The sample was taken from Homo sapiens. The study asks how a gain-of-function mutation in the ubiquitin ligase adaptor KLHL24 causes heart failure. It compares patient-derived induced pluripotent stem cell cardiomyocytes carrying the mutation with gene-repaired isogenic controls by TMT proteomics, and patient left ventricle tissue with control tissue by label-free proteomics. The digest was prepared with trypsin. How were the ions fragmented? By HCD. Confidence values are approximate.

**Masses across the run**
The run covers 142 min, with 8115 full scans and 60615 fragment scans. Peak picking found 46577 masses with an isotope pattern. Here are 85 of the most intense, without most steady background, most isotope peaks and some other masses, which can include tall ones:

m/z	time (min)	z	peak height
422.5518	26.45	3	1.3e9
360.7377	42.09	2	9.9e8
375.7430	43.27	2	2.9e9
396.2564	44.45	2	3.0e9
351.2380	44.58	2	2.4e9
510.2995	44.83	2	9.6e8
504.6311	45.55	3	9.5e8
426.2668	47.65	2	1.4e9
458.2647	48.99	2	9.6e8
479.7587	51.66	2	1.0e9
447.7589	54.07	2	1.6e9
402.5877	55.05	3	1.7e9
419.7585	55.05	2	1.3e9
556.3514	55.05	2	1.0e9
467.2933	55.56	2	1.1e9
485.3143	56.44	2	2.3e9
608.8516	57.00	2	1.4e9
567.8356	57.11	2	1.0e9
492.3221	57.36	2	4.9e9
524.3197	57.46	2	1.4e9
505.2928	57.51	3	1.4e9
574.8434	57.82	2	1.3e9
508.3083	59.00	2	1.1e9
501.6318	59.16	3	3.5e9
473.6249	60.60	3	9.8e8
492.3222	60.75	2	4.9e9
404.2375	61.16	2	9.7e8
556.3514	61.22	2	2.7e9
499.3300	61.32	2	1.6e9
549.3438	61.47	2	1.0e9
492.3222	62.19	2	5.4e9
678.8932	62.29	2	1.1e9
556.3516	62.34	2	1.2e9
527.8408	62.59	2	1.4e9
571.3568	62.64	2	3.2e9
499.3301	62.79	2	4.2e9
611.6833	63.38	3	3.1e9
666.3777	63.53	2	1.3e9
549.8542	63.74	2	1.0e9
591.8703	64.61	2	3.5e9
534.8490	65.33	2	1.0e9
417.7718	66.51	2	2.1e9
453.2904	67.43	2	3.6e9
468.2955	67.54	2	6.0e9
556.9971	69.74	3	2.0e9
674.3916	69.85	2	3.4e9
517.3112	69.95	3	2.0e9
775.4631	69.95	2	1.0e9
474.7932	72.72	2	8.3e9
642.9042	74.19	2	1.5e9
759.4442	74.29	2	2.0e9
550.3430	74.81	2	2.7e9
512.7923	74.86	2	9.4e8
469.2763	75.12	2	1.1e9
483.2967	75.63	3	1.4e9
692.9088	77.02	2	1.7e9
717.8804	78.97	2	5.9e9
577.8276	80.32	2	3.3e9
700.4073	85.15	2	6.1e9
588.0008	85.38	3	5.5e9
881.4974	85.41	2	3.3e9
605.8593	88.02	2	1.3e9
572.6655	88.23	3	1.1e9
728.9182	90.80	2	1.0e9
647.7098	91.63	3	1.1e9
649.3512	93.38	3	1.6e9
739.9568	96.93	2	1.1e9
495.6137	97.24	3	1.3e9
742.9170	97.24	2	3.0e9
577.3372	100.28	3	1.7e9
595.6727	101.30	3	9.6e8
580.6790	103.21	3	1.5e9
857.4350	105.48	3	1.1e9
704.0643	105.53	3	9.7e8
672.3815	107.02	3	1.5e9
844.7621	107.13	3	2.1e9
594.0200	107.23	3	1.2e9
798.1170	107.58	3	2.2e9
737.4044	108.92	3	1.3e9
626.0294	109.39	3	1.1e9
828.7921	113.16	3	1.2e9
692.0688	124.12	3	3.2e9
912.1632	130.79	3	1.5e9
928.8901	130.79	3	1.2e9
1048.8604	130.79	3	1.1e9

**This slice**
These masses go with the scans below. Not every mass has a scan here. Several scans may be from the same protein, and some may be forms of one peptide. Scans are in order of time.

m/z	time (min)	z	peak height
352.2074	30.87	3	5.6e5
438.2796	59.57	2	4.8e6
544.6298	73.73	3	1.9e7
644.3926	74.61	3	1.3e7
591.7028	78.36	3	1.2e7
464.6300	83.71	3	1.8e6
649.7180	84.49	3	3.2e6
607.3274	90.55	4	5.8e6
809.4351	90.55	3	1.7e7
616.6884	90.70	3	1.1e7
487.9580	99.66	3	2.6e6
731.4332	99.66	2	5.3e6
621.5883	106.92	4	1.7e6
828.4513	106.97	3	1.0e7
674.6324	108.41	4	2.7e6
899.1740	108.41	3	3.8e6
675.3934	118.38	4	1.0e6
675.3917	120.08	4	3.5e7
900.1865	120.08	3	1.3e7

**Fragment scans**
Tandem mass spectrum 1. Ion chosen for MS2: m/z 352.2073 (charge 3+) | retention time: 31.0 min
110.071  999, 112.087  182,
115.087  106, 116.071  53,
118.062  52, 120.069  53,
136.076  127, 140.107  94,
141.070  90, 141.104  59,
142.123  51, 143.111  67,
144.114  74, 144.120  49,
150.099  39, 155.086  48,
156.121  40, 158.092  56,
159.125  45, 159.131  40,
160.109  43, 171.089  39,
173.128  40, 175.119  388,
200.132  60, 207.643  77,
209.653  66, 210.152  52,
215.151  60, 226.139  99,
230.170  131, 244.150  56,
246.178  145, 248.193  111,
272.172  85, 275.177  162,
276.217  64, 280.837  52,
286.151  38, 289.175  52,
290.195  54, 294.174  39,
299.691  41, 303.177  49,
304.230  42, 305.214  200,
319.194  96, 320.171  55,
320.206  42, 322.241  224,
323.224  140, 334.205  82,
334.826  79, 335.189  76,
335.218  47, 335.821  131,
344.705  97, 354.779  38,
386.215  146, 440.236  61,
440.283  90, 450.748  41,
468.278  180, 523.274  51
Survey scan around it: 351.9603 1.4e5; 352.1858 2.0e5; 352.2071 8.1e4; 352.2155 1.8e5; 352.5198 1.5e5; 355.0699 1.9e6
Ranked matches: unknown

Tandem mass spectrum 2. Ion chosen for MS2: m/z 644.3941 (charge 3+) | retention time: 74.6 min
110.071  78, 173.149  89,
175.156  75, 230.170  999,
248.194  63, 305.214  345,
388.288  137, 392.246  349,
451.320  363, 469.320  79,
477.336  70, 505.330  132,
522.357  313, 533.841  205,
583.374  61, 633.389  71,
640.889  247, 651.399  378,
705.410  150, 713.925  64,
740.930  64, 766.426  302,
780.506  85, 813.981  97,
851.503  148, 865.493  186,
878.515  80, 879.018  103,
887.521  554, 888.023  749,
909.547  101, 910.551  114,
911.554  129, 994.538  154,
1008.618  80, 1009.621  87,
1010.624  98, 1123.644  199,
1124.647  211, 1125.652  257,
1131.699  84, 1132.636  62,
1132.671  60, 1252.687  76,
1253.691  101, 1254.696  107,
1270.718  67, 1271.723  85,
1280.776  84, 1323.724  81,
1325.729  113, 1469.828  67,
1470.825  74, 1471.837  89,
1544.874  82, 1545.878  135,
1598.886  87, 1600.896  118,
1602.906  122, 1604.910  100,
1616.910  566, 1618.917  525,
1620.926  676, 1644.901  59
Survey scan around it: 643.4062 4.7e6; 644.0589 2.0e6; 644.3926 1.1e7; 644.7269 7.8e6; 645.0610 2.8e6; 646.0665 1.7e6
Ranked matches:
#1 [TMTpro]-SIK[TMTpro]EVDEAK[TMTpro] (confidence 0.99)
Protein: Calpastatin (CAST, P20810)
Labelled peaks:
m/z 305.214: whole tag
m/z 392.246: b1
m/z 451.320: y1
m/z 469.320: b3^2
m/z 477.336: a2
m/z 505.330: b2
m/z 522.357: y2
m/z 533.841: b4^2
m/z 583.374: b5^2
m/z 633.389: y3-18
m/z 640.889: b6^2
m/z 651.399: y3
m/z 705.410: b7^2
m/z 713.925: y7^2
m/z 740.930: b8^2
m/z 766.426: y4
m/z 865.493: y5
m/z 994.538: y6
m/z 1280.776: b6

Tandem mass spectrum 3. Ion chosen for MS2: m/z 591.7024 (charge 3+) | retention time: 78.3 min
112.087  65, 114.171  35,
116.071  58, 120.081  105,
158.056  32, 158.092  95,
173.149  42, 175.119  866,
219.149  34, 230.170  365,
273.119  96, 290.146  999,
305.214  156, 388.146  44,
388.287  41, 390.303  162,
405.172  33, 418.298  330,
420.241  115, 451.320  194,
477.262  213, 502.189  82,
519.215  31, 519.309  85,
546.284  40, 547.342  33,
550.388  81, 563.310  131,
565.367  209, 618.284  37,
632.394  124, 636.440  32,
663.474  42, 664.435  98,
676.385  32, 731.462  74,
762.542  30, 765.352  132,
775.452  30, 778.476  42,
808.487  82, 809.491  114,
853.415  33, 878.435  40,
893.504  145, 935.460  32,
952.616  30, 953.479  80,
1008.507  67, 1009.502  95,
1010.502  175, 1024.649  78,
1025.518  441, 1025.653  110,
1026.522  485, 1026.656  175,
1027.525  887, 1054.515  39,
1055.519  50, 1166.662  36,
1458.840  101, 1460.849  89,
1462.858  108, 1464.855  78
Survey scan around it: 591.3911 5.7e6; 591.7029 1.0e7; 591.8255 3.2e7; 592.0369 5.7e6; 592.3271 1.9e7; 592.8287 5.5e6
Ranked matches:
#1 [TMTpro]-LEEVK[TMTpro]DK[TMTpro] (confidence 0.85)
#2 [TMTpro]-IEEVK[TMTpro]DK[TMTpro] (confidence 0.05)
Leucine and isoleucine cannot be told apart here.
Protein: Calpastatin (CAST, P20810) (or a close relative)
Labelled peaks for the first candidate:
m/z 305.214: whole tag
m/z 390.303: a1
m/z 418.298: b1
m/z 451.320: y1
m/z 547.342: b2
m/z 676.385: b3
m/z 775.452: b4
Apparently also in the isolation window: [TMTpro]-IFVNDDR [z=2] - y1 175.119, y2 290.146, y3 405.172, y4 519.215, b2 565.367, y5 618.284, b3 664.435, y6 765.352, b4 778.476, b5 893.504

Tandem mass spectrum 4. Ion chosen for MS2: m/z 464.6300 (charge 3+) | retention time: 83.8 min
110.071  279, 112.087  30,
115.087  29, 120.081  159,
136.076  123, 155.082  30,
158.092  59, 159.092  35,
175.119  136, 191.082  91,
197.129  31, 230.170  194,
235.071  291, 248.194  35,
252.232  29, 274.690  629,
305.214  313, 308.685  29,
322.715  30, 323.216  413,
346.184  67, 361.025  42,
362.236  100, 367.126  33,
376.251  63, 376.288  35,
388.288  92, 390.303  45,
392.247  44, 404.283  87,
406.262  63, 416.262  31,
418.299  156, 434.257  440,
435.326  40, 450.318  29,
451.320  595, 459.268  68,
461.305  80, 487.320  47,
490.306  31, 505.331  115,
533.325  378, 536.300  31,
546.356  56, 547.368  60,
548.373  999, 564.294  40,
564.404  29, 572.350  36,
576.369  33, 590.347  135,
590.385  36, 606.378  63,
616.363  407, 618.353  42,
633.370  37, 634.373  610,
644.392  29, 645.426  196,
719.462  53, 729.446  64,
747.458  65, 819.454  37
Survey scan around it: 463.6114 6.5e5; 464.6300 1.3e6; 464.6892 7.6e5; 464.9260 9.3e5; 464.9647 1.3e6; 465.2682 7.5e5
Ranked matches:
#1 [TMTpro]-EVTIPPK[TMTpro] (confidence 0.99)
Protein: Calpastatin (CAST, P20810)
Labelled peaks:
m/z 274.690: y2^2
m/z 305.214: whole tag
m/z 323.216: y3^2
m/z 406.262: a1
m/z 434.257: b1
m/z 451.320: y1
m/z 505.331: a2
m/z 533.325: b2
m/z 548.373: y2
m/z 606.378: a3
m/z 616.363: b3-18
m/z 634.373: b3
m/z 645.426: y3
m/z 719.462: a4
m/z 729.446: b4-18
m/z 747.458: b4

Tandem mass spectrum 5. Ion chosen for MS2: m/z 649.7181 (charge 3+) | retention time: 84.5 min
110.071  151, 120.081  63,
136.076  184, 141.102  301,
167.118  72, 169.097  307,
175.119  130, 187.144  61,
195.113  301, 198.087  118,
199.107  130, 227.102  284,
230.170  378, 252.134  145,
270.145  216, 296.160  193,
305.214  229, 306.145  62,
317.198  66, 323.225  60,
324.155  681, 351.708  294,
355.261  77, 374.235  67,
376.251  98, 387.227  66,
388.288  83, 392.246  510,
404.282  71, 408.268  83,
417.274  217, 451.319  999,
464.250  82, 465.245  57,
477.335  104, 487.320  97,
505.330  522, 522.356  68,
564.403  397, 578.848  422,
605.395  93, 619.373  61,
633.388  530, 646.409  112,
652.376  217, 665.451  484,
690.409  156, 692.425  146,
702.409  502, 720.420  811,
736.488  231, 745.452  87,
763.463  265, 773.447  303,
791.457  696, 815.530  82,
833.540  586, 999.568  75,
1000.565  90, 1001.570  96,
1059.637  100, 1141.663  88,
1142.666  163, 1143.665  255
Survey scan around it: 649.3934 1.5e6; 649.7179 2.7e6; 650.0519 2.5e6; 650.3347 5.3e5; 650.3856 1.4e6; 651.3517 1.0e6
Ranked matches:
#1 [TMTpro]-SIQSAPPEPATLK[TMTpro] (confidence 0.99)
Protein: Calpastatin (CAST, P20810)
Labelled peaks:
m/z 141.102: AP-28 internal
m/z 167.118: PP-28 internal
m/z 169.097: AP internal
m/z 195.113: PP internal
m/z 199.107: PE-28 internal
m/z 227.102: PE internal
m/z 252.134: PAT-18 internal
m/z 270.145: PAT internal
m/z 305.214: whole tag
m/z 306.145: PPE-18 internal
m/z 324.155: PPE internal
m/z 392.246: b1
m/z 408.268: y5-18^2
m/z 417.274: y5^2
m/z 451.319: y1
m/z 477.335: a2
m/z 487.320: b2-18
m/z 505.330: b2
m/z 564.403: y2
m/z 578.848: y8^2
m/z 605.395: a3
m/z 633.388: b3
m/z 665.451: y3
m/z 692.425: a4
m/z 702.409: b4-18
m/z 720.420: b4
m/z 736.488: y4
m/z 763.463: a5
m/z 773.447: b5-18
m/z 791.457: b5
m/z 815.530: y5-18
m/z 833.540: y5
m/z 1059.637: y7

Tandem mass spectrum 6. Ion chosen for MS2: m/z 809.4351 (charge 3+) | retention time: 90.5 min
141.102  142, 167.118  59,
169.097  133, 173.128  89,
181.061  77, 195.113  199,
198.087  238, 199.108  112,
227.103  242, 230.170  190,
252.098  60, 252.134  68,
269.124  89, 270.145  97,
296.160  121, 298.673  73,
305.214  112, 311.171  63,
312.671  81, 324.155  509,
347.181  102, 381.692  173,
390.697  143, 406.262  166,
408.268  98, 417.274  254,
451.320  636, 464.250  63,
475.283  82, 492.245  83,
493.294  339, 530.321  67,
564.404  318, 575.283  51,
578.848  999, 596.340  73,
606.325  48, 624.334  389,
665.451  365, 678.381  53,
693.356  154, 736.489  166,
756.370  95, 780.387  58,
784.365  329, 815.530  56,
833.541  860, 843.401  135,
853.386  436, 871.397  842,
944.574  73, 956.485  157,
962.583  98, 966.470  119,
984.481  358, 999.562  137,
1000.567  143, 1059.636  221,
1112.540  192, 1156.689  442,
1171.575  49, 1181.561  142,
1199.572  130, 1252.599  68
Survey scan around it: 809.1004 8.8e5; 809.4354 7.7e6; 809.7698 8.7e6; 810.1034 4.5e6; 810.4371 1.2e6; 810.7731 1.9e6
Against scan 5, the neutral mass is about 479.15 Da heavier. The peaks in common include scan 5's y1, y2, y3, y4, y5, y5^2, y7 and y8^2. Moved by the same mass: that scan's b1 to 871.397 (b5 here), b2 to 984.481 (b6 here), b3 to 1112.540 (b7 here), b4 to 1199.572 (b8 here).
Ranked matches:
#1 [TMTpro]-TSMC[Carbamidomethyl]SIQSAPPEPATLK[TMTpro] (confidence 0.99)
Protein: Calpastatin (CAST, P20810)
Labelled peaks:
m/z 141.102: AP-28 internal
m/z 167.118: PP-28 internal
m/z 169.097: AP internal
m/z 195.113: PP internal
m/z 199.108: PE-28 internal
m/z 227.103: PE internal
m/z 252.134: PAT-18 internal
m/z 270.145: PAT internal
m/z 305.214: whole tag
m/z 324.155: PPE internal
m/z 406.262: b1
m/z 408.268: y5-18^2
m/z 417.274: y5^2
m/z 451.320: y1
m/z 475.283: b2-18
m/z 492.245: PPEPA internal
m/z 493.294: b2
m/z 530.321: y7^2
m/z 564.404: y2
m/z 578.848: y8^2
m/z 596.340: a3
m/z 606.325: b3-18
m/z 624.334: b3
m/z 665.451: y3
m/z 736.489: y4
m/z 756.370: a4
m/z 784.365: b4
m/z 815.530: y5-18
m/z 833.541: y5
m/z 843.401: a5
m/z 853.386: b5-18
m/z 871.397: b5
m/z 944.574: y6-18
m/z 956.485: a6
m/z 962.583: y6
m/z 966.470: b6-18
m/z 984.481: b6
m/z 1059.636: y7
m/z 1112.540: b7
m/z 1156.689: y8
m/z 1171.575: a8
m/z 1181.561: b8-18
m/z 1199.572: b8
m/z 1252.599: b9-18

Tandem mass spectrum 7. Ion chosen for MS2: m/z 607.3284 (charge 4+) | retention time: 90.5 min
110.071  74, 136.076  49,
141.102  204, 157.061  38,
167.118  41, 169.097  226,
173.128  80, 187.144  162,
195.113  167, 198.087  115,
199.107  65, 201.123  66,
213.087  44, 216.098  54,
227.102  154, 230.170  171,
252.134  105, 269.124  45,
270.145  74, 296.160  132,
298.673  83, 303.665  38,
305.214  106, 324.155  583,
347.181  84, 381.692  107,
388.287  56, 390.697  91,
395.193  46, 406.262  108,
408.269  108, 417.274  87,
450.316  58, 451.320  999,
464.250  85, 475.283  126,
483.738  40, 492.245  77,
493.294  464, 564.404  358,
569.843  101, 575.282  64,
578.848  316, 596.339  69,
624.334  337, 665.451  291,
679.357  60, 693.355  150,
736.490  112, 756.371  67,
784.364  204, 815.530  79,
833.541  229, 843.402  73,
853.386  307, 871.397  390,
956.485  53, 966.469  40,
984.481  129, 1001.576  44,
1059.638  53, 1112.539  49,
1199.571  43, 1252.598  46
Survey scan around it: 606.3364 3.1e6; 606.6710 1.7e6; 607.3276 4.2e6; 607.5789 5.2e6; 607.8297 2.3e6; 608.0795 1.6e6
Same neutral mass as scan 6, in a different charge state and at about the same time. Recurring here: that scan's y1, y2, y3, y4, y5, y5^2, y7 and y8^2.
Ranked matches:
#1 [TMTpro]-TSMC[Carbamidomethyl]SIQSAPPEPATLK[TMTpro] (confidence 0.99)
Protein: Calpastatin (CAST, P20810)
Labelled peaks:
m/z 141.102: AP-28 internal
m/z 167.118: PP-28 internal
m/z 169.097: AP internal
m/z 173.128: SI-28 internal
m/z 195.113: PP internal
m/z 198.087: QS-18 internal
m/z 199.107: PE-28 internal
m/z 201.123: SI internal
m/z 216.098: QS internal
m/z 227.102: PE internal
m/z 252.134: PAT-18 internal
m/z 270.145: PAT internal
m/z 305.214: whole tag
m/z 324.155: PPE internal
m/z 395.193: APPE internal
m/z 406.262: b1
m/z 408.269: y5-18^2
m/z 417.274: y5^2
m/z 451.320: y1
m/z 475.283: b2-18
m/z 492.245: PPEPA internal
m/z 493.294: b2
m/z 564.404: y2
m/z 569.843: y8-18^2
m/z 578.848: y8^2
m/z 596.339: a3
m/z 624.334: b3
m/z 665.451: y3
m/z 736.490: y4
m/z 756.371: a4
m/z 784.364: b4
m/z 815.530: y5-18
m/z 833.541: y5
m/z 843.402: a5
m/z 853.386: b5-18
m/z 871.397: b5
m/z 956.485: a6
m/z 966.469: b6-18
m/z 984.481: b6
m/z 1059.638: y7
m/z 1112.539: b7
m/z 1199.571: b8
m/z 1252.598: b9-18

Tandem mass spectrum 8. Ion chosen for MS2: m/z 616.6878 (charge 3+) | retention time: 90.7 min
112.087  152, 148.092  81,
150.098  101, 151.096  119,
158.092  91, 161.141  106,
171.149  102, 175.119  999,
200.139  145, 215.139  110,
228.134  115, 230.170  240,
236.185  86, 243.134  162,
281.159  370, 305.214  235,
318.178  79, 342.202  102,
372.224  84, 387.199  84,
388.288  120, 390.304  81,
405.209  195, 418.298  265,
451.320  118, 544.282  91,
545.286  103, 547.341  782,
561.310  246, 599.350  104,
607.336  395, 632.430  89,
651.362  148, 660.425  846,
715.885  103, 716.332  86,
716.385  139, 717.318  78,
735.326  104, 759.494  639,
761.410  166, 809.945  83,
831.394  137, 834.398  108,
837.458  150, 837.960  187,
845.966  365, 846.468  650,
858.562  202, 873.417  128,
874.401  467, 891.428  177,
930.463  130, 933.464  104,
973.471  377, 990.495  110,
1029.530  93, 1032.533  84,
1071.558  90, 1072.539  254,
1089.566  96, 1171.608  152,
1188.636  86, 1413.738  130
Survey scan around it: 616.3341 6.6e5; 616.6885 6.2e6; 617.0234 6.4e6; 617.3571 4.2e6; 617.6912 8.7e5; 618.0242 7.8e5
Ranked matches:
#1 [TMTpro]-IEIVVVGTGDRTER (confidence 0.99)
Protein: NADH dehydrogenase [ubiquinone] 1 alpha subcomplex assembly factor 3 (NDUFAF3, Q9BU61)
Labelled peaks:
m/z 112.087: immonium R-17
m/z 158.092: y1-17
m/z 175.119: y1
m/z 215.139: EI-28 internal
m/z 243.134: EI internal
m/z 281.159: y4^2
m/z 305.214: whole tag
m/z 342.202: EIV internal
m/z 387.199: y3-18
m/z 390.304: a1
m/z 405.209: y3
m/z 418.298: b1
m/z 544.282: y4-17
m/z 545.286: y10^2
m/z 547.341: b2
m/z 561.310: y4
m/z 632.430: a3
m/z 651.362: y12^2
m/z 660.425: b3
m/z 715.885: y13^2
m/z 716.332: y6-17
m/z 716.385: y13^2 13C
m/z 759.494: b4
m/z 858.562: b5
m/z 873.417: y8-18
m/z 874.401: y8-17
m/z 891.428: y8
m/z 973.471: y9-17
m/z 990.495: y9
m/z 1071.558: y10-18
m/z 1072.539: y10-17
m/z 1089.566: y10
m/z 1171.608: y11-17
m/z 1188.636: y11
m/z 1413.738: y13-17

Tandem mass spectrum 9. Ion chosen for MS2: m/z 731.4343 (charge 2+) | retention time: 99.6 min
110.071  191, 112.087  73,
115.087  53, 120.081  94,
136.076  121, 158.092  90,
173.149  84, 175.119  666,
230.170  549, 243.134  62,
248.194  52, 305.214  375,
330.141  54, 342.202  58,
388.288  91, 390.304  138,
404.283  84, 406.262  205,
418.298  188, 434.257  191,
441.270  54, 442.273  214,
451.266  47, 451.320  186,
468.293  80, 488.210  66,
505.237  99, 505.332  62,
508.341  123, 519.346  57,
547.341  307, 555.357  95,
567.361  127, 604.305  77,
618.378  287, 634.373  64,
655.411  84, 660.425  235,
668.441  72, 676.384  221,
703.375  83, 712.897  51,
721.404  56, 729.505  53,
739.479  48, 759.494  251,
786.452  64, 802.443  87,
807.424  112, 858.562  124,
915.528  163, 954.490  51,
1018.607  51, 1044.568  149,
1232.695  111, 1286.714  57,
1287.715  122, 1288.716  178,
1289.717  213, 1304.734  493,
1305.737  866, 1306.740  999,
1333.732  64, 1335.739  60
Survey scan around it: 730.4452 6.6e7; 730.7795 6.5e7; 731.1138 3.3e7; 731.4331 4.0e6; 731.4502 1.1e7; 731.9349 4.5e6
Compared with scan 8, this peptide measures about 386.19 Da lighter. The peaks in common include scan 8's b1, b2, b3, b4, b5 and y1. Moved by the same mass: scan 8's y8 to 505.237 (y5 here), y9 to 604.305 (y6 here), y10 to 703.375 (y7 here), y11 to 802.443 (y8 here).
Ranked matches:
#1 [TMTpro]-IEIVVVGTGDR (confidence 0.99)
Protein: NADH dehydrogenase [ubiquinone] 1 alpha subcomplex assembly factor 3 (NDUFAF3, Q9BU61)
Labelled peaks:
m/z 112.087: immonium R-17
m/z 158.092: y1-17
m/z 175.119: y1
m/z 305.214: whole tag
m/z 330.141: y3-17
m/z 342.202: EIV internal
m/z 390.304: a1
m/z 418.298: b1
m/z 441.270: EIVV internal
m/z 488.210: y5-17
m/z 505.237: y5
m/z 519.346: a2
m/z 547.341: b2
m/z 604.305: y6
m/z 660.425: b3
m/z 703.375: y7
m/z 759.494: b4
m/z 802.443: y8
m/z 858.562: b5
m/z 915.528: y9
m/z 1044.568: y10

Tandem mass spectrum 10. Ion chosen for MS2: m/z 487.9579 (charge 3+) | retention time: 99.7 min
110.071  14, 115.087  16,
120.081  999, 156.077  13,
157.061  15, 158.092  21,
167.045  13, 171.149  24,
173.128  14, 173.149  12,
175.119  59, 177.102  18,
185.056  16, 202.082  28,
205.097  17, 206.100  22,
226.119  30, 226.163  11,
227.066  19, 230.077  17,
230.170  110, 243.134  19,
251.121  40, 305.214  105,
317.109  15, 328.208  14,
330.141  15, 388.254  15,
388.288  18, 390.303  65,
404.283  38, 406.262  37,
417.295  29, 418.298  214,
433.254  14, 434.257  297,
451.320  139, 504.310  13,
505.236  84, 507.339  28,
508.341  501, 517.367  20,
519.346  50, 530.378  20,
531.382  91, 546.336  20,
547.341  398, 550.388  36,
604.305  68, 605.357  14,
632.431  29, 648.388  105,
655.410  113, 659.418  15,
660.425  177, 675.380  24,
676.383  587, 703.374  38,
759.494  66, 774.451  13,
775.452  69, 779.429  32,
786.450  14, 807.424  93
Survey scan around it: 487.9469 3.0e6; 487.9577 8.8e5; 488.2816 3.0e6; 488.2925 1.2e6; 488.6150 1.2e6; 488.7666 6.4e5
The same neutral mass as scan 9, in a different charge state and at about the same time. Shared peaks include scan 9's b1, b2, b3, b4, y1, y5, y6 and y7.
Ranked matches:
#1 [TMTpro]-IEIVVVGTGDR (confidence 0.99)
Protein: NADH dehydrogenase [ubiquinone] 1 alpha subcomplex assembly factor 3 (NDUFAF3, Q9BU61)
Labelled peaks:
m/z 158.092: y1-17
m/z 175.119: y1
m/z 305.214: whole tag
m/z 330.141: y3-17
m/z 390.303: a1
m/z 418.298: b1
m/z 505.236: y5
m/z 519.346: a2
m/z 547.341: b2
m/z 604.305: y6
m/z 632.431: a3
m/z 660.425: b3
m/z 703.374: y7
m/z 759.494: b4

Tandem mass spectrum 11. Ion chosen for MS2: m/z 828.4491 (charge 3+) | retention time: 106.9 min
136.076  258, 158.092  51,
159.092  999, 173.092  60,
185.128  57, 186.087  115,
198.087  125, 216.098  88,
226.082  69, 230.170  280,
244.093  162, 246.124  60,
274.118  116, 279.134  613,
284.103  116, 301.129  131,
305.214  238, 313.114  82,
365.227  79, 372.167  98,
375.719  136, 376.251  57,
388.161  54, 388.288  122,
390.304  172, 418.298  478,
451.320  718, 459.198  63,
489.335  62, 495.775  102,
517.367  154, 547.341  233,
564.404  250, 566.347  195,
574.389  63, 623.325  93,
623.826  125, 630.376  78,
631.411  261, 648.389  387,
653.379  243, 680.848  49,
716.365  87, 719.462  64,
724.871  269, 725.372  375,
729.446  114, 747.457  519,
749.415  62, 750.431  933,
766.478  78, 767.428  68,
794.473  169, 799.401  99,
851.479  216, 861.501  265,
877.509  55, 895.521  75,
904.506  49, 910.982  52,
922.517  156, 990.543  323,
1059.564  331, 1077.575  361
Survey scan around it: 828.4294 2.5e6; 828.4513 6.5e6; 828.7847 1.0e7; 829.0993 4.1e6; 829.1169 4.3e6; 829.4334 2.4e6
Ranked matches:
#1 [TMTpro]-IETVNESWNALATPSDK[TMTpro] (confidence 0.99)
Protein: Cytoplasmic aconitate hydratase (ACO1, P21399)
Labelled peaks:
m/z 158.092: NA-28 internal
m/z 159.092: immonium W
m/z 173.092: AT internal
m/z 185.128: AL internal
m/z 186.087: NA internal
m/z 216.098: NE-28 internal
m/z 226.082: NE-18 internal
m/z 244.093: NE internal
m/z 246.124: SW-28 internal
m/z 274.118: SW internal
m/z 301.129: WN internal
m/z 305.214: whole tag
m/z 372.167: WNA internal
m/z 375.719: y4^2
m/z 388.161: SWN internal
m/z 390.304: a1
m/z 418.298: b1
m/z 451.320: y1
m/z 459.198: SWNA internal
m/z 547.341: b2
m/z 566.347: y2
m/z 630.376: b3-18
m/z 648.389: b3
m/z 653.379: y3
m/z 719.462: a4
m/z 729.446: b4-18
m/z 747.457: b4
m/z 750.431: y4
m/z 851.479: y5
m/z 861.501: b5
m/z 904.506: y6-18
m/z 922.517: y6
m/z 990.543: b6
m/z 1059.564: b7-18
m/z 1077.575: b7

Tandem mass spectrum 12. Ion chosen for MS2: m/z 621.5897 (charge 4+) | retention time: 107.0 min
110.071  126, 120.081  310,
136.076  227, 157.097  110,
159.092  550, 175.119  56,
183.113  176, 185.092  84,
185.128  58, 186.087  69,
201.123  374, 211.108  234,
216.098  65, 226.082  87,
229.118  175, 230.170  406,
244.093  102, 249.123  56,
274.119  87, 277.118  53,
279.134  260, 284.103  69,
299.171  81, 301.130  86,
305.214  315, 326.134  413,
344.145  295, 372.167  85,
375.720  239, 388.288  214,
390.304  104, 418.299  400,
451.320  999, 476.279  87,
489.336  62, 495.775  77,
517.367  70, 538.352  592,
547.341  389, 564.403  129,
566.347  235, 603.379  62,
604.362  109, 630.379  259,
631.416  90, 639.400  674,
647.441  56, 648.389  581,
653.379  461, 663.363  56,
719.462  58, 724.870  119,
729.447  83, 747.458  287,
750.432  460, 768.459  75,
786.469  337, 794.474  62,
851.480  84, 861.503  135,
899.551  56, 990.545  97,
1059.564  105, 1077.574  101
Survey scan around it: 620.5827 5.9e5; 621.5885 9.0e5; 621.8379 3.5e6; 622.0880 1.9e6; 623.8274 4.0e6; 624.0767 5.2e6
Same neutral mass as scan 11, at another charge and at about the same time. Shared peaks include that scan's b6, b7, y1, y2, y3, y4, y4^2 and y5.
Ranked matches:
#1 [TMTpro]-IETVNESWNALATPSDK[TMTpro] (confidence 0.99)
Protein: Cytoplasmic aconitate hydratase (ACO1, P21399)
Labelled peaks:
m/z 157.097: PS-28 internal
m/z 159.092: immonium W
m/z 183.113: TV-18 internal
m/z 185.092: PS internal
m/z 185.128: AL internal
m/z 186.087: NA internal
m/z 201.123: TV internal
m/z 216.098: NE-28 internal
m/z 226.082: NE-18 internal
m/z 244.093: NE internal
m/z 274.119: SW internal
m/z 299.171: NAL internal
m/z 301.130: WN internal
m/z 305.214: whole tag
m/z 372.167: WNA internal
m/z 375.720: y4^2
m/z 390.304: a1
m/z 418.299: b1
m/z 451.320: y1
m/z 547.341: b2
m/z 566.347: y2
m/z 630.379: b3-18
m/z 648.389: b3
m/z 653.379: y3
m/z 719.462: a4
m/z 729.447: b4-18
m/z 747.458: b4
m/z 750.432: y4
m/z 851.480: y5
m/z 861.503: b5
m/z 990.545: b6
m/z 1059.564: b7-18
m/z 1077.574: b7

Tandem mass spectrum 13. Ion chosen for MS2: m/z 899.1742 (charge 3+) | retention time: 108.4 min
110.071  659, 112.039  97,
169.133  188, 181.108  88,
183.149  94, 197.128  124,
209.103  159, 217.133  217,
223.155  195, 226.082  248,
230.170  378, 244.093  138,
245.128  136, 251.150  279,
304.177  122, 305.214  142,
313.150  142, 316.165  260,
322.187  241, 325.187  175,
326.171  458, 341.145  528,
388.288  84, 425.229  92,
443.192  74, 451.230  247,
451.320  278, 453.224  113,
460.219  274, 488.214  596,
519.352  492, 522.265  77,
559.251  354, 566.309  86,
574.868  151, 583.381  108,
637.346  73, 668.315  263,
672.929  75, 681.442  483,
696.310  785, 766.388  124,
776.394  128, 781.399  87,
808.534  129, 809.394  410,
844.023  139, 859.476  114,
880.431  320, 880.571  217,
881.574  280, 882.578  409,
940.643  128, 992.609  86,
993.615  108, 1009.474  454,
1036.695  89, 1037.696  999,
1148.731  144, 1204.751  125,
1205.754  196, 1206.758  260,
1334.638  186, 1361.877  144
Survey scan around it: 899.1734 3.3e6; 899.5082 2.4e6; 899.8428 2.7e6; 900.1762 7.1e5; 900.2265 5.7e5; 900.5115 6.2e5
Ranked matches:
#1 [Acetyl]-SNPFAHLAEPLDPVQPGK[TMTpro]K[TMTpro] (confidence 0.99)
Protein: Cytoplasmic aconitate hydratase (ACO1, P21399)
Labelled peaks:
m/z 110.071: immonium H
m/z 169.133: PV-28 internal
m/z 181.108: AH-28 internal
m/z 197.128: PV internal
m/z 209.103: AH internal
m/z 217.133: PF-28 internal
m/z 223.155: HL-28 internal
m/z 226.082: b2-18
m/z 244.093: b2
m/z 245.128: PF internal
m/z 251.150: HL internal
m/z 305.214: whole tag
m/z 313.150: a3
m/z 316.165: PFA internal
m/z 322.187: AHL internal
m/z 325.187: PVQ internal
m/z 326.171: PLD internal
m/z 341.145: b3
m/z 451.230: HLAE internal
m/z 451.320: y1
m/z 453.224: PFAH internal
m/z 460.219: a4
m/z 488.214: b4
m/z 519.352: y4^2
m/z 559.251: b5
m/z 566.309: PFAHL internal
m/z 574.868: y5-17^2
m/z 583.381: y5^2
m/z 637.346: PFAHLA internal
m/z 668.315: a6
m/z 672.929: y7-17^2
m/z 681.442: y7^2
m/z 696.310: b6
m/z 781.399: a7
m/z 809.394: b7
m/z 844.023: y10^2
m/z 880.431: b8
m/z 940.643: y3
m/z 1009.474: b9
m/z 1037.696: y4
m/z 1148.731: y5-17
m/z 1334.638: b12
m/z 1361.877: y7

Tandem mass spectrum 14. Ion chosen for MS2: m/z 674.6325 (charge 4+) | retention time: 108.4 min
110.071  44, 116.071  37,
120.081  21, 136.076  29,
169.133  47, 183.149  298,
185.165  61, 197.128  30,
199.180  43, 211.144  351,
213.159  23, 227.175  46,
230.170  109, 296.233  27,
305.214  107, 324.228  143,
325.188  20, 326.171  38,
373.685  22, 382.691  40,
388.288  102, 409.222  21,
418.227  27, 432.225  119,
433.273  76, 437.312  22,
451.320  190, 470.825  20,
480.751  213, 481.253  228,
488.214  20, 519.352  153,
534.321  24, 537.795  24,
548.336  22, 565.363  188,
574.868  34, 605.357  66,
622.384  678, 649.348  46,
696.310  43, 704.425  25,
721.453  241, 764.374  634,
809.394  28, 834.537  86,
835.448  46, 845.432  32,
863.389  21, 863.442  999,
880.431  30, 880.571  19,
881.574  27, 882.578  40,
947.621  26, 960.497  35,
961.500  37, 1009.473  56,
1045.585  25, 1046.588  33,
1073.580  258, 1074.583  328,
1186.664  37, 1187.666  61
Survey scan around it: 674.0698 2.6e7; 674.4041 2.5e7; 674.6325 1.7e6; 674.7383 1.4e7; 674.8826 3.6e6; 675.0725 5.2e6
Same neutral mass as scan 13, at another charge and at about the same time. The peaks in common include scan 13's b4, b6, b7, b8, b9, y1 and y4^2.
Ranked matches:
#1 [Acetyl]-SNPFAHLAEPLDPVQPGK[TMTpro]K[TMTpro] (confidence 0.90)
Protein: Cytoplasmic aconitate hydratase (ACO1, P21399)
Labelled peaks:
m/z 110.071: immonium H
m/z 120.081: immonium F
m/z 305.214: whole tag
m/z 451.320: y1
m/z 470.825: y3^2
m/z 488.214: b4
m/z 519.352: y4^2
m/z 574.868: y5-17^2
m/z 696.310: b6
m/z 809.394: b7
m/z 880.431: b8
m/z 1009.473: b9

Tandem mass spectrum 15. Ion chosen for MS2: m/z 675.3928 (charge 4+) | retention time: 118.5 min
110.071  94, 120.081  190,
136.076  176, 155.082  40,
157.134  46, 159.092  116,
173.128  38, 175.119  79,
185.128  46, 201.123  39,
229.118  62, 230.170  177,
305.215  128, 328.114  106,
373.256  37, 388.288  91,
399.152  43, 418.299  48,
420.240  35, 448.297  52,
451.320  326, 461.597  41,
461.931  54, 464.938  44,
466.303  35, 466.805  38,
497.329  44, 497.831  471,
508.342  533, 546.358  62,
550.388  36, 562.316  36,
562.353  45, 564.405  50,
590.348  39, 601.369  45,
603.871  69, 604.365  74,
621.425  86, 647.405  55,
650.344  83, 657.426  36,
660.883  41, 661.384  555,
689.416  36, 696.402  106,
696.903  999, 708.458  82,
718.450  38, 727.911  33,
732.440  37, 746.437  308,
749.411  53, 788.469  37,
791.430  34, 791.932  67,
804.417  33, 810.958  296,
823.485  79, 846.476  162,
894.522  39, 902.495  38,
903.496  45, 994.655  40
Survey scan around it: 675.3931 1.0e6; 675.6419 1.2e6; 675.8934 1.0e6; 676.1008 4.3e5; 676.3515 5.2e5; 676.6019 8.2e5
Ranked matches:
#1 [TMTpro]-K[TMTpro]GTVPDDAVEALADSLGK[TMTpro] (confidence 0.99)
Protein: Calpastatin (CAST, P20810)
Labelled peaks:
m/z 157.134: AL-28 internal
m/z 173.128: TV-28 internal
m/z 185.128: AL internal
m/z 201.123: TV internal
m/z 229.118: VE internal
m/z 305.215: whole tag
m/z 328.114: PDD internal
m/z 399.152: PDDA internal
m/z 448.297: b3^2
m/z 451.320: y1
m/z 497.831: b4^2
m/z 508.342: y2
m/z 546.358: b5^2
m/z 603.871: b6^2
m/z 621.425: y3
m/z 661.384: b7^2
m/z 696.903: b8^2
m/z 708.458: y4
m/z 746.437: b9^2
m/z 810.958: b10^2
m/z 823.485: y5
m/z 846.476: b11^2
m/z 894.522: y6
m/z 902.495: y15^2
m/z 994.655: b4

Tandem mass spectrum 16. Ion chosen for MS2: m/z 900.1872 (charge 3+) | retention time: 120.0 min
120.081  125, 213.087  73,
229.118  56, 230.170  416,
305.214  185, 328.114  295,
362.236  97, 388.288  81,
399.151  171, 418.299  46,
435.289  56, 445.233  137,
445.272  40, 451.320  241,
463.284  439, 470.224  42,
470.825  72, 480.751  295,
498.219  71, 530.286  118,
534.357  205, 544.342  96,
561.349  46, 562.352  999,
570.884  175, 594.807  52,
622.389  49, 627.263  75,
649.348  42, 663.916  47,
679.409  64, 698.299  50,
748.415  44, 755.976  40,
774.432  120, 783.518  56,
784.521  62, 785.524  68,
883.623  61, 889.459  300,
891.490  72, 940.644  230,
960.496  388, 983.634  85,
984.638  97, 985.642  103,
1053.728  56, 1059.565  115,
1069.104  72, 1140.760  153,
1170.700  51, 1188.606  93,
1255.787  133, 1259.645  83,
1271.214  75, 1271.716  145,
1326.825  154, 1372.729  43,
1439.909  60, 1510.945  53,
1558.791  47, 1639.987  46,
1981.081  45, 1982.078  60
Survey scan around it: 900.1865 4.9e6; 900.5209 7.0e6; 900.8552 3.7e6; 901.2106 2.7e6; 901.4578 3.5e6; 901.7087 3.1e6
Ranked matches:
#1 [TMTpro]-GTVPDDAVEALADSLGK[TMTpro]K[TMTpro] (confidence 0.99)
Protein: Calpastatin (CAST, P20810)
Labelled peaks:
m/z 213.087: PD internal
m/z 229.118: VE internal
m/z 305.214: whole tag
m/z 328.114: PDD internal
m/z 362.236: b1
m/z 399.151: PDDA internal
m/z 435.289: a2
m/z 445.272: b2-18
m/z 451.320: y1
m/z 463.284: b2
m/z 470.825: y3^2
m/z 498.219: PDDAV internal
m/z 534.357: a3
m/z 544.342: b3-18
m/z 562.352: b3
m/z 570.884: y5^2
m/z 627.263: PDDAVE internal
m/z 663.916: y7^2
m/z 755.976: y9^2
m/z 774.432: b5
m/z 883.623: y2
m/z 889.459: b6
m/z 940.644: y3
m/z 960.496: b7
m/z 1053.728: y4
m/z 1059.565: b8
m/z 1069.104: y15^2
m/z 1140.760: y5
m/z 1188.606: b9
m/z 1255.787: y6
m/z 1259.645: b10
m/z 1326.825: y7
m/z 1372.729: b11
m/z 1439.909: y8
m/z 1510.945: y9
m/z 1558.791: b13
m/z 1639.987: y10

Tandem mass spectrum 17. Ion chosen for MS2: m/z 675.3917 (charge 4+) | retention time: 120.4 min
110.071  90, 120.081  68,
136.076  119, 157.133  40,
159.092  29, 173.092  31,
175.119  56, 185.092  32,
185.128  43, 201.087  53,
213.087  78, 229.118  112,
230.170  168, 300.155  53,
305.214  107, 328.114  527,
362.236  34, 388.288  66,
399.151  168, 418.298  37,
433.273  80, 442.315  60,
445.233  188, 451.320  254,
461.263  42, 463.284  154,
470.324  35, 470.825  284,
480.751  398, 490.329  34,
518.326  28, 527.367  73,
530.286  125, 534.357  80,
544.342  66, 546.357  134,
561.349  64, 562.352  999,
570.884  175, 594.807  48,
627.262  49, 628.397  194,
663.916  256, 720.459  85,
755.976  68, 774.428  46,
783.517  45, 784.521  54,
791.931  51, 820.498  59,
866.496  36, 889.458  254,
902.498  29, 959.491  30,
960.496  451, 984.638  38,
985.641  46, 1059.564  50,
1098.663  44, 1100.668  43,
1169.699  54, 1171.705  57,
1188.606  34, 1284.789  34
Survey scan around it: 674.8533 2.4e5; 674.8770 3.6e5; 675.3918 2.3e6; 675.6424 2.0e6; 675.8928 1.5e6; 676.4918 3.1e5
The same neutral mass as scan 16, in a different charge state and at about the same time. Shared peaks include that scan's b7, b8, b9, y1, y3^2, y5^2, y7^2 and y9^2.
Ranked matches:
#1 [TMTpro]-GTVPDDAVEALADSLGK[TMTpro]K[TMTpro] (confidence 0.99)
Protein: Calpastatin (CAST, P20810)
Labelled peaks:
m/z 157.133: AL-28 internal
m/z 173.092: EA-28 internal
m/z 185.092: PD-28 internal
m/z 185.128: AL internal
m/z 201.087: EA internal
m/z 213.087: PD internal
m/z 229.118: VE internal
m/z 300.155: AVE internal
m/z 305.214: whole tag
m/z 328.114: PDD internal
m/z 362.236: b1
m/z 399.151: PDDA internal
m/z 442.315: y2^2
m/z 451.320: y1
m/z 463.284: b2
m/z 470.825: y3^2
m/z 490.329: GK[TMTpro] internal
m/z 527.367: y4^2
m/z 534.357: a3
m/z 544.342: b3-18
m/z 562.352: b3
m/z 570.884: y5^2
m/z 627.262: PDDAVE internal
m/z 628.397: y6^2
m/z 663.916: y7^2
m/z 720.459: y8^2
m/z 755.976: y9^2
m/z 774.428: b5
m/z 820.498: y10^2
m/z 889.458: b6
m/z 960.496: b7
m/z 1059.564: b8
m/z 1188.606: b9

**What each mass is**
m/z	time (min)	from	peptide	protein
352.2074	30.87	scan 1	unknown	-
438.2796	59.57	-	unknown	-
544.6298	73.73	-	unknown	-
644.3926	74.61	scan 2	[TMTpro]-SIK[TMTpro]EVDEAK[TMTpro]	CAST
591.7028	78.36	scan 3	[TMTpro]-LEEVK[TMTpro]DK[TMTpro]	CAST (or a close relative)
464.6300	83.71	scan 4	[TMTpro]-EVTIPPK[TMTpro]	CAST
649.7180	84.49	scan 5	[TMTpro]-SIQSAPPEPATLK[TMTpro]	CAST
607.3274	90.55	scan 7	[TMTpro]-TSMC[Carbamidomethyl]SIQSAPPEPATLK[TMTpro]	CAST
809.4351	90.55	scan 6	[TMTpro]-TSMC[Carbamidomethyl]SIQSAPPEPATLK[TMTpro]	CAST
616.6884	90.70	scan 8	[TMTpro]-IEIVVVGTGDRTER	NDUFAF3
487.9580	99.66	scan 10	[TMTpro]-IEIVVVGTGDR	NDUFAF3
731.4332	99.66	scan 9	[TMTpro]-IEIVVVGTGDR	NDUFAF3
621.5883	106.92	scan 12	[TMTpro]-IETVNESWNALATPSDK[TMTpro]	ACO1
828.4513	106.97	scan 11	[TMTpro]-IETVNESWNALATPSDK[TMTpro]	ACO1
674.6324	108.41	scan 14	[Acetyl]-SNPFAHLAEPLDPVQPGK[TMTpro]K[TMTpro]	ACO1
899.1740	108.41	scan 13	[Acetyl]-SNPFAHLAEPLDPVQPGK[TMTpro]K[TMTpro]	ACO1
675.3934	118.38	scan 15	[TMTpro]-K[TMTpro]GTVPDDAVEALADSLGK[TMTpro]	CAST
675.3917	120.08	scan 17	[TMTpro]-GTVPDDAVEALADSLGK[TMTpro]K[TMTpro]	CAST
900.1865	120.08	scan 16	[TMTpro]-GTVPDDAVEALADSLGK[TMTpro]K[TMTpro]	CAST

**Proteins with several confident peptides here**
- Scans 2, 3, 4, 5, 6, 7, 15, 16 and 17: 7 peptides of Calpastatin (CAST, P20810). These scans cover residues 198-204, 311-319, 410-444 and 483-489 of its 708 residues. 1 of the peptides could also come from a close relative.
- Scans 8, 9 and 10: 2 peptides of NADH dehydrogenase [ubiquinone] 1 alpha subcomplex assembly factor 3 (NDUFAF3, Q9BU61). These scans cover residues 112-125 of its 184 residues.
- Scans 11, 12, 13 and 14: 2 peptides of Cytoplasmic aconitate hydratase (ACO1, P21399). These scans cover residues 2-20 and 616-632 of its 889 residues.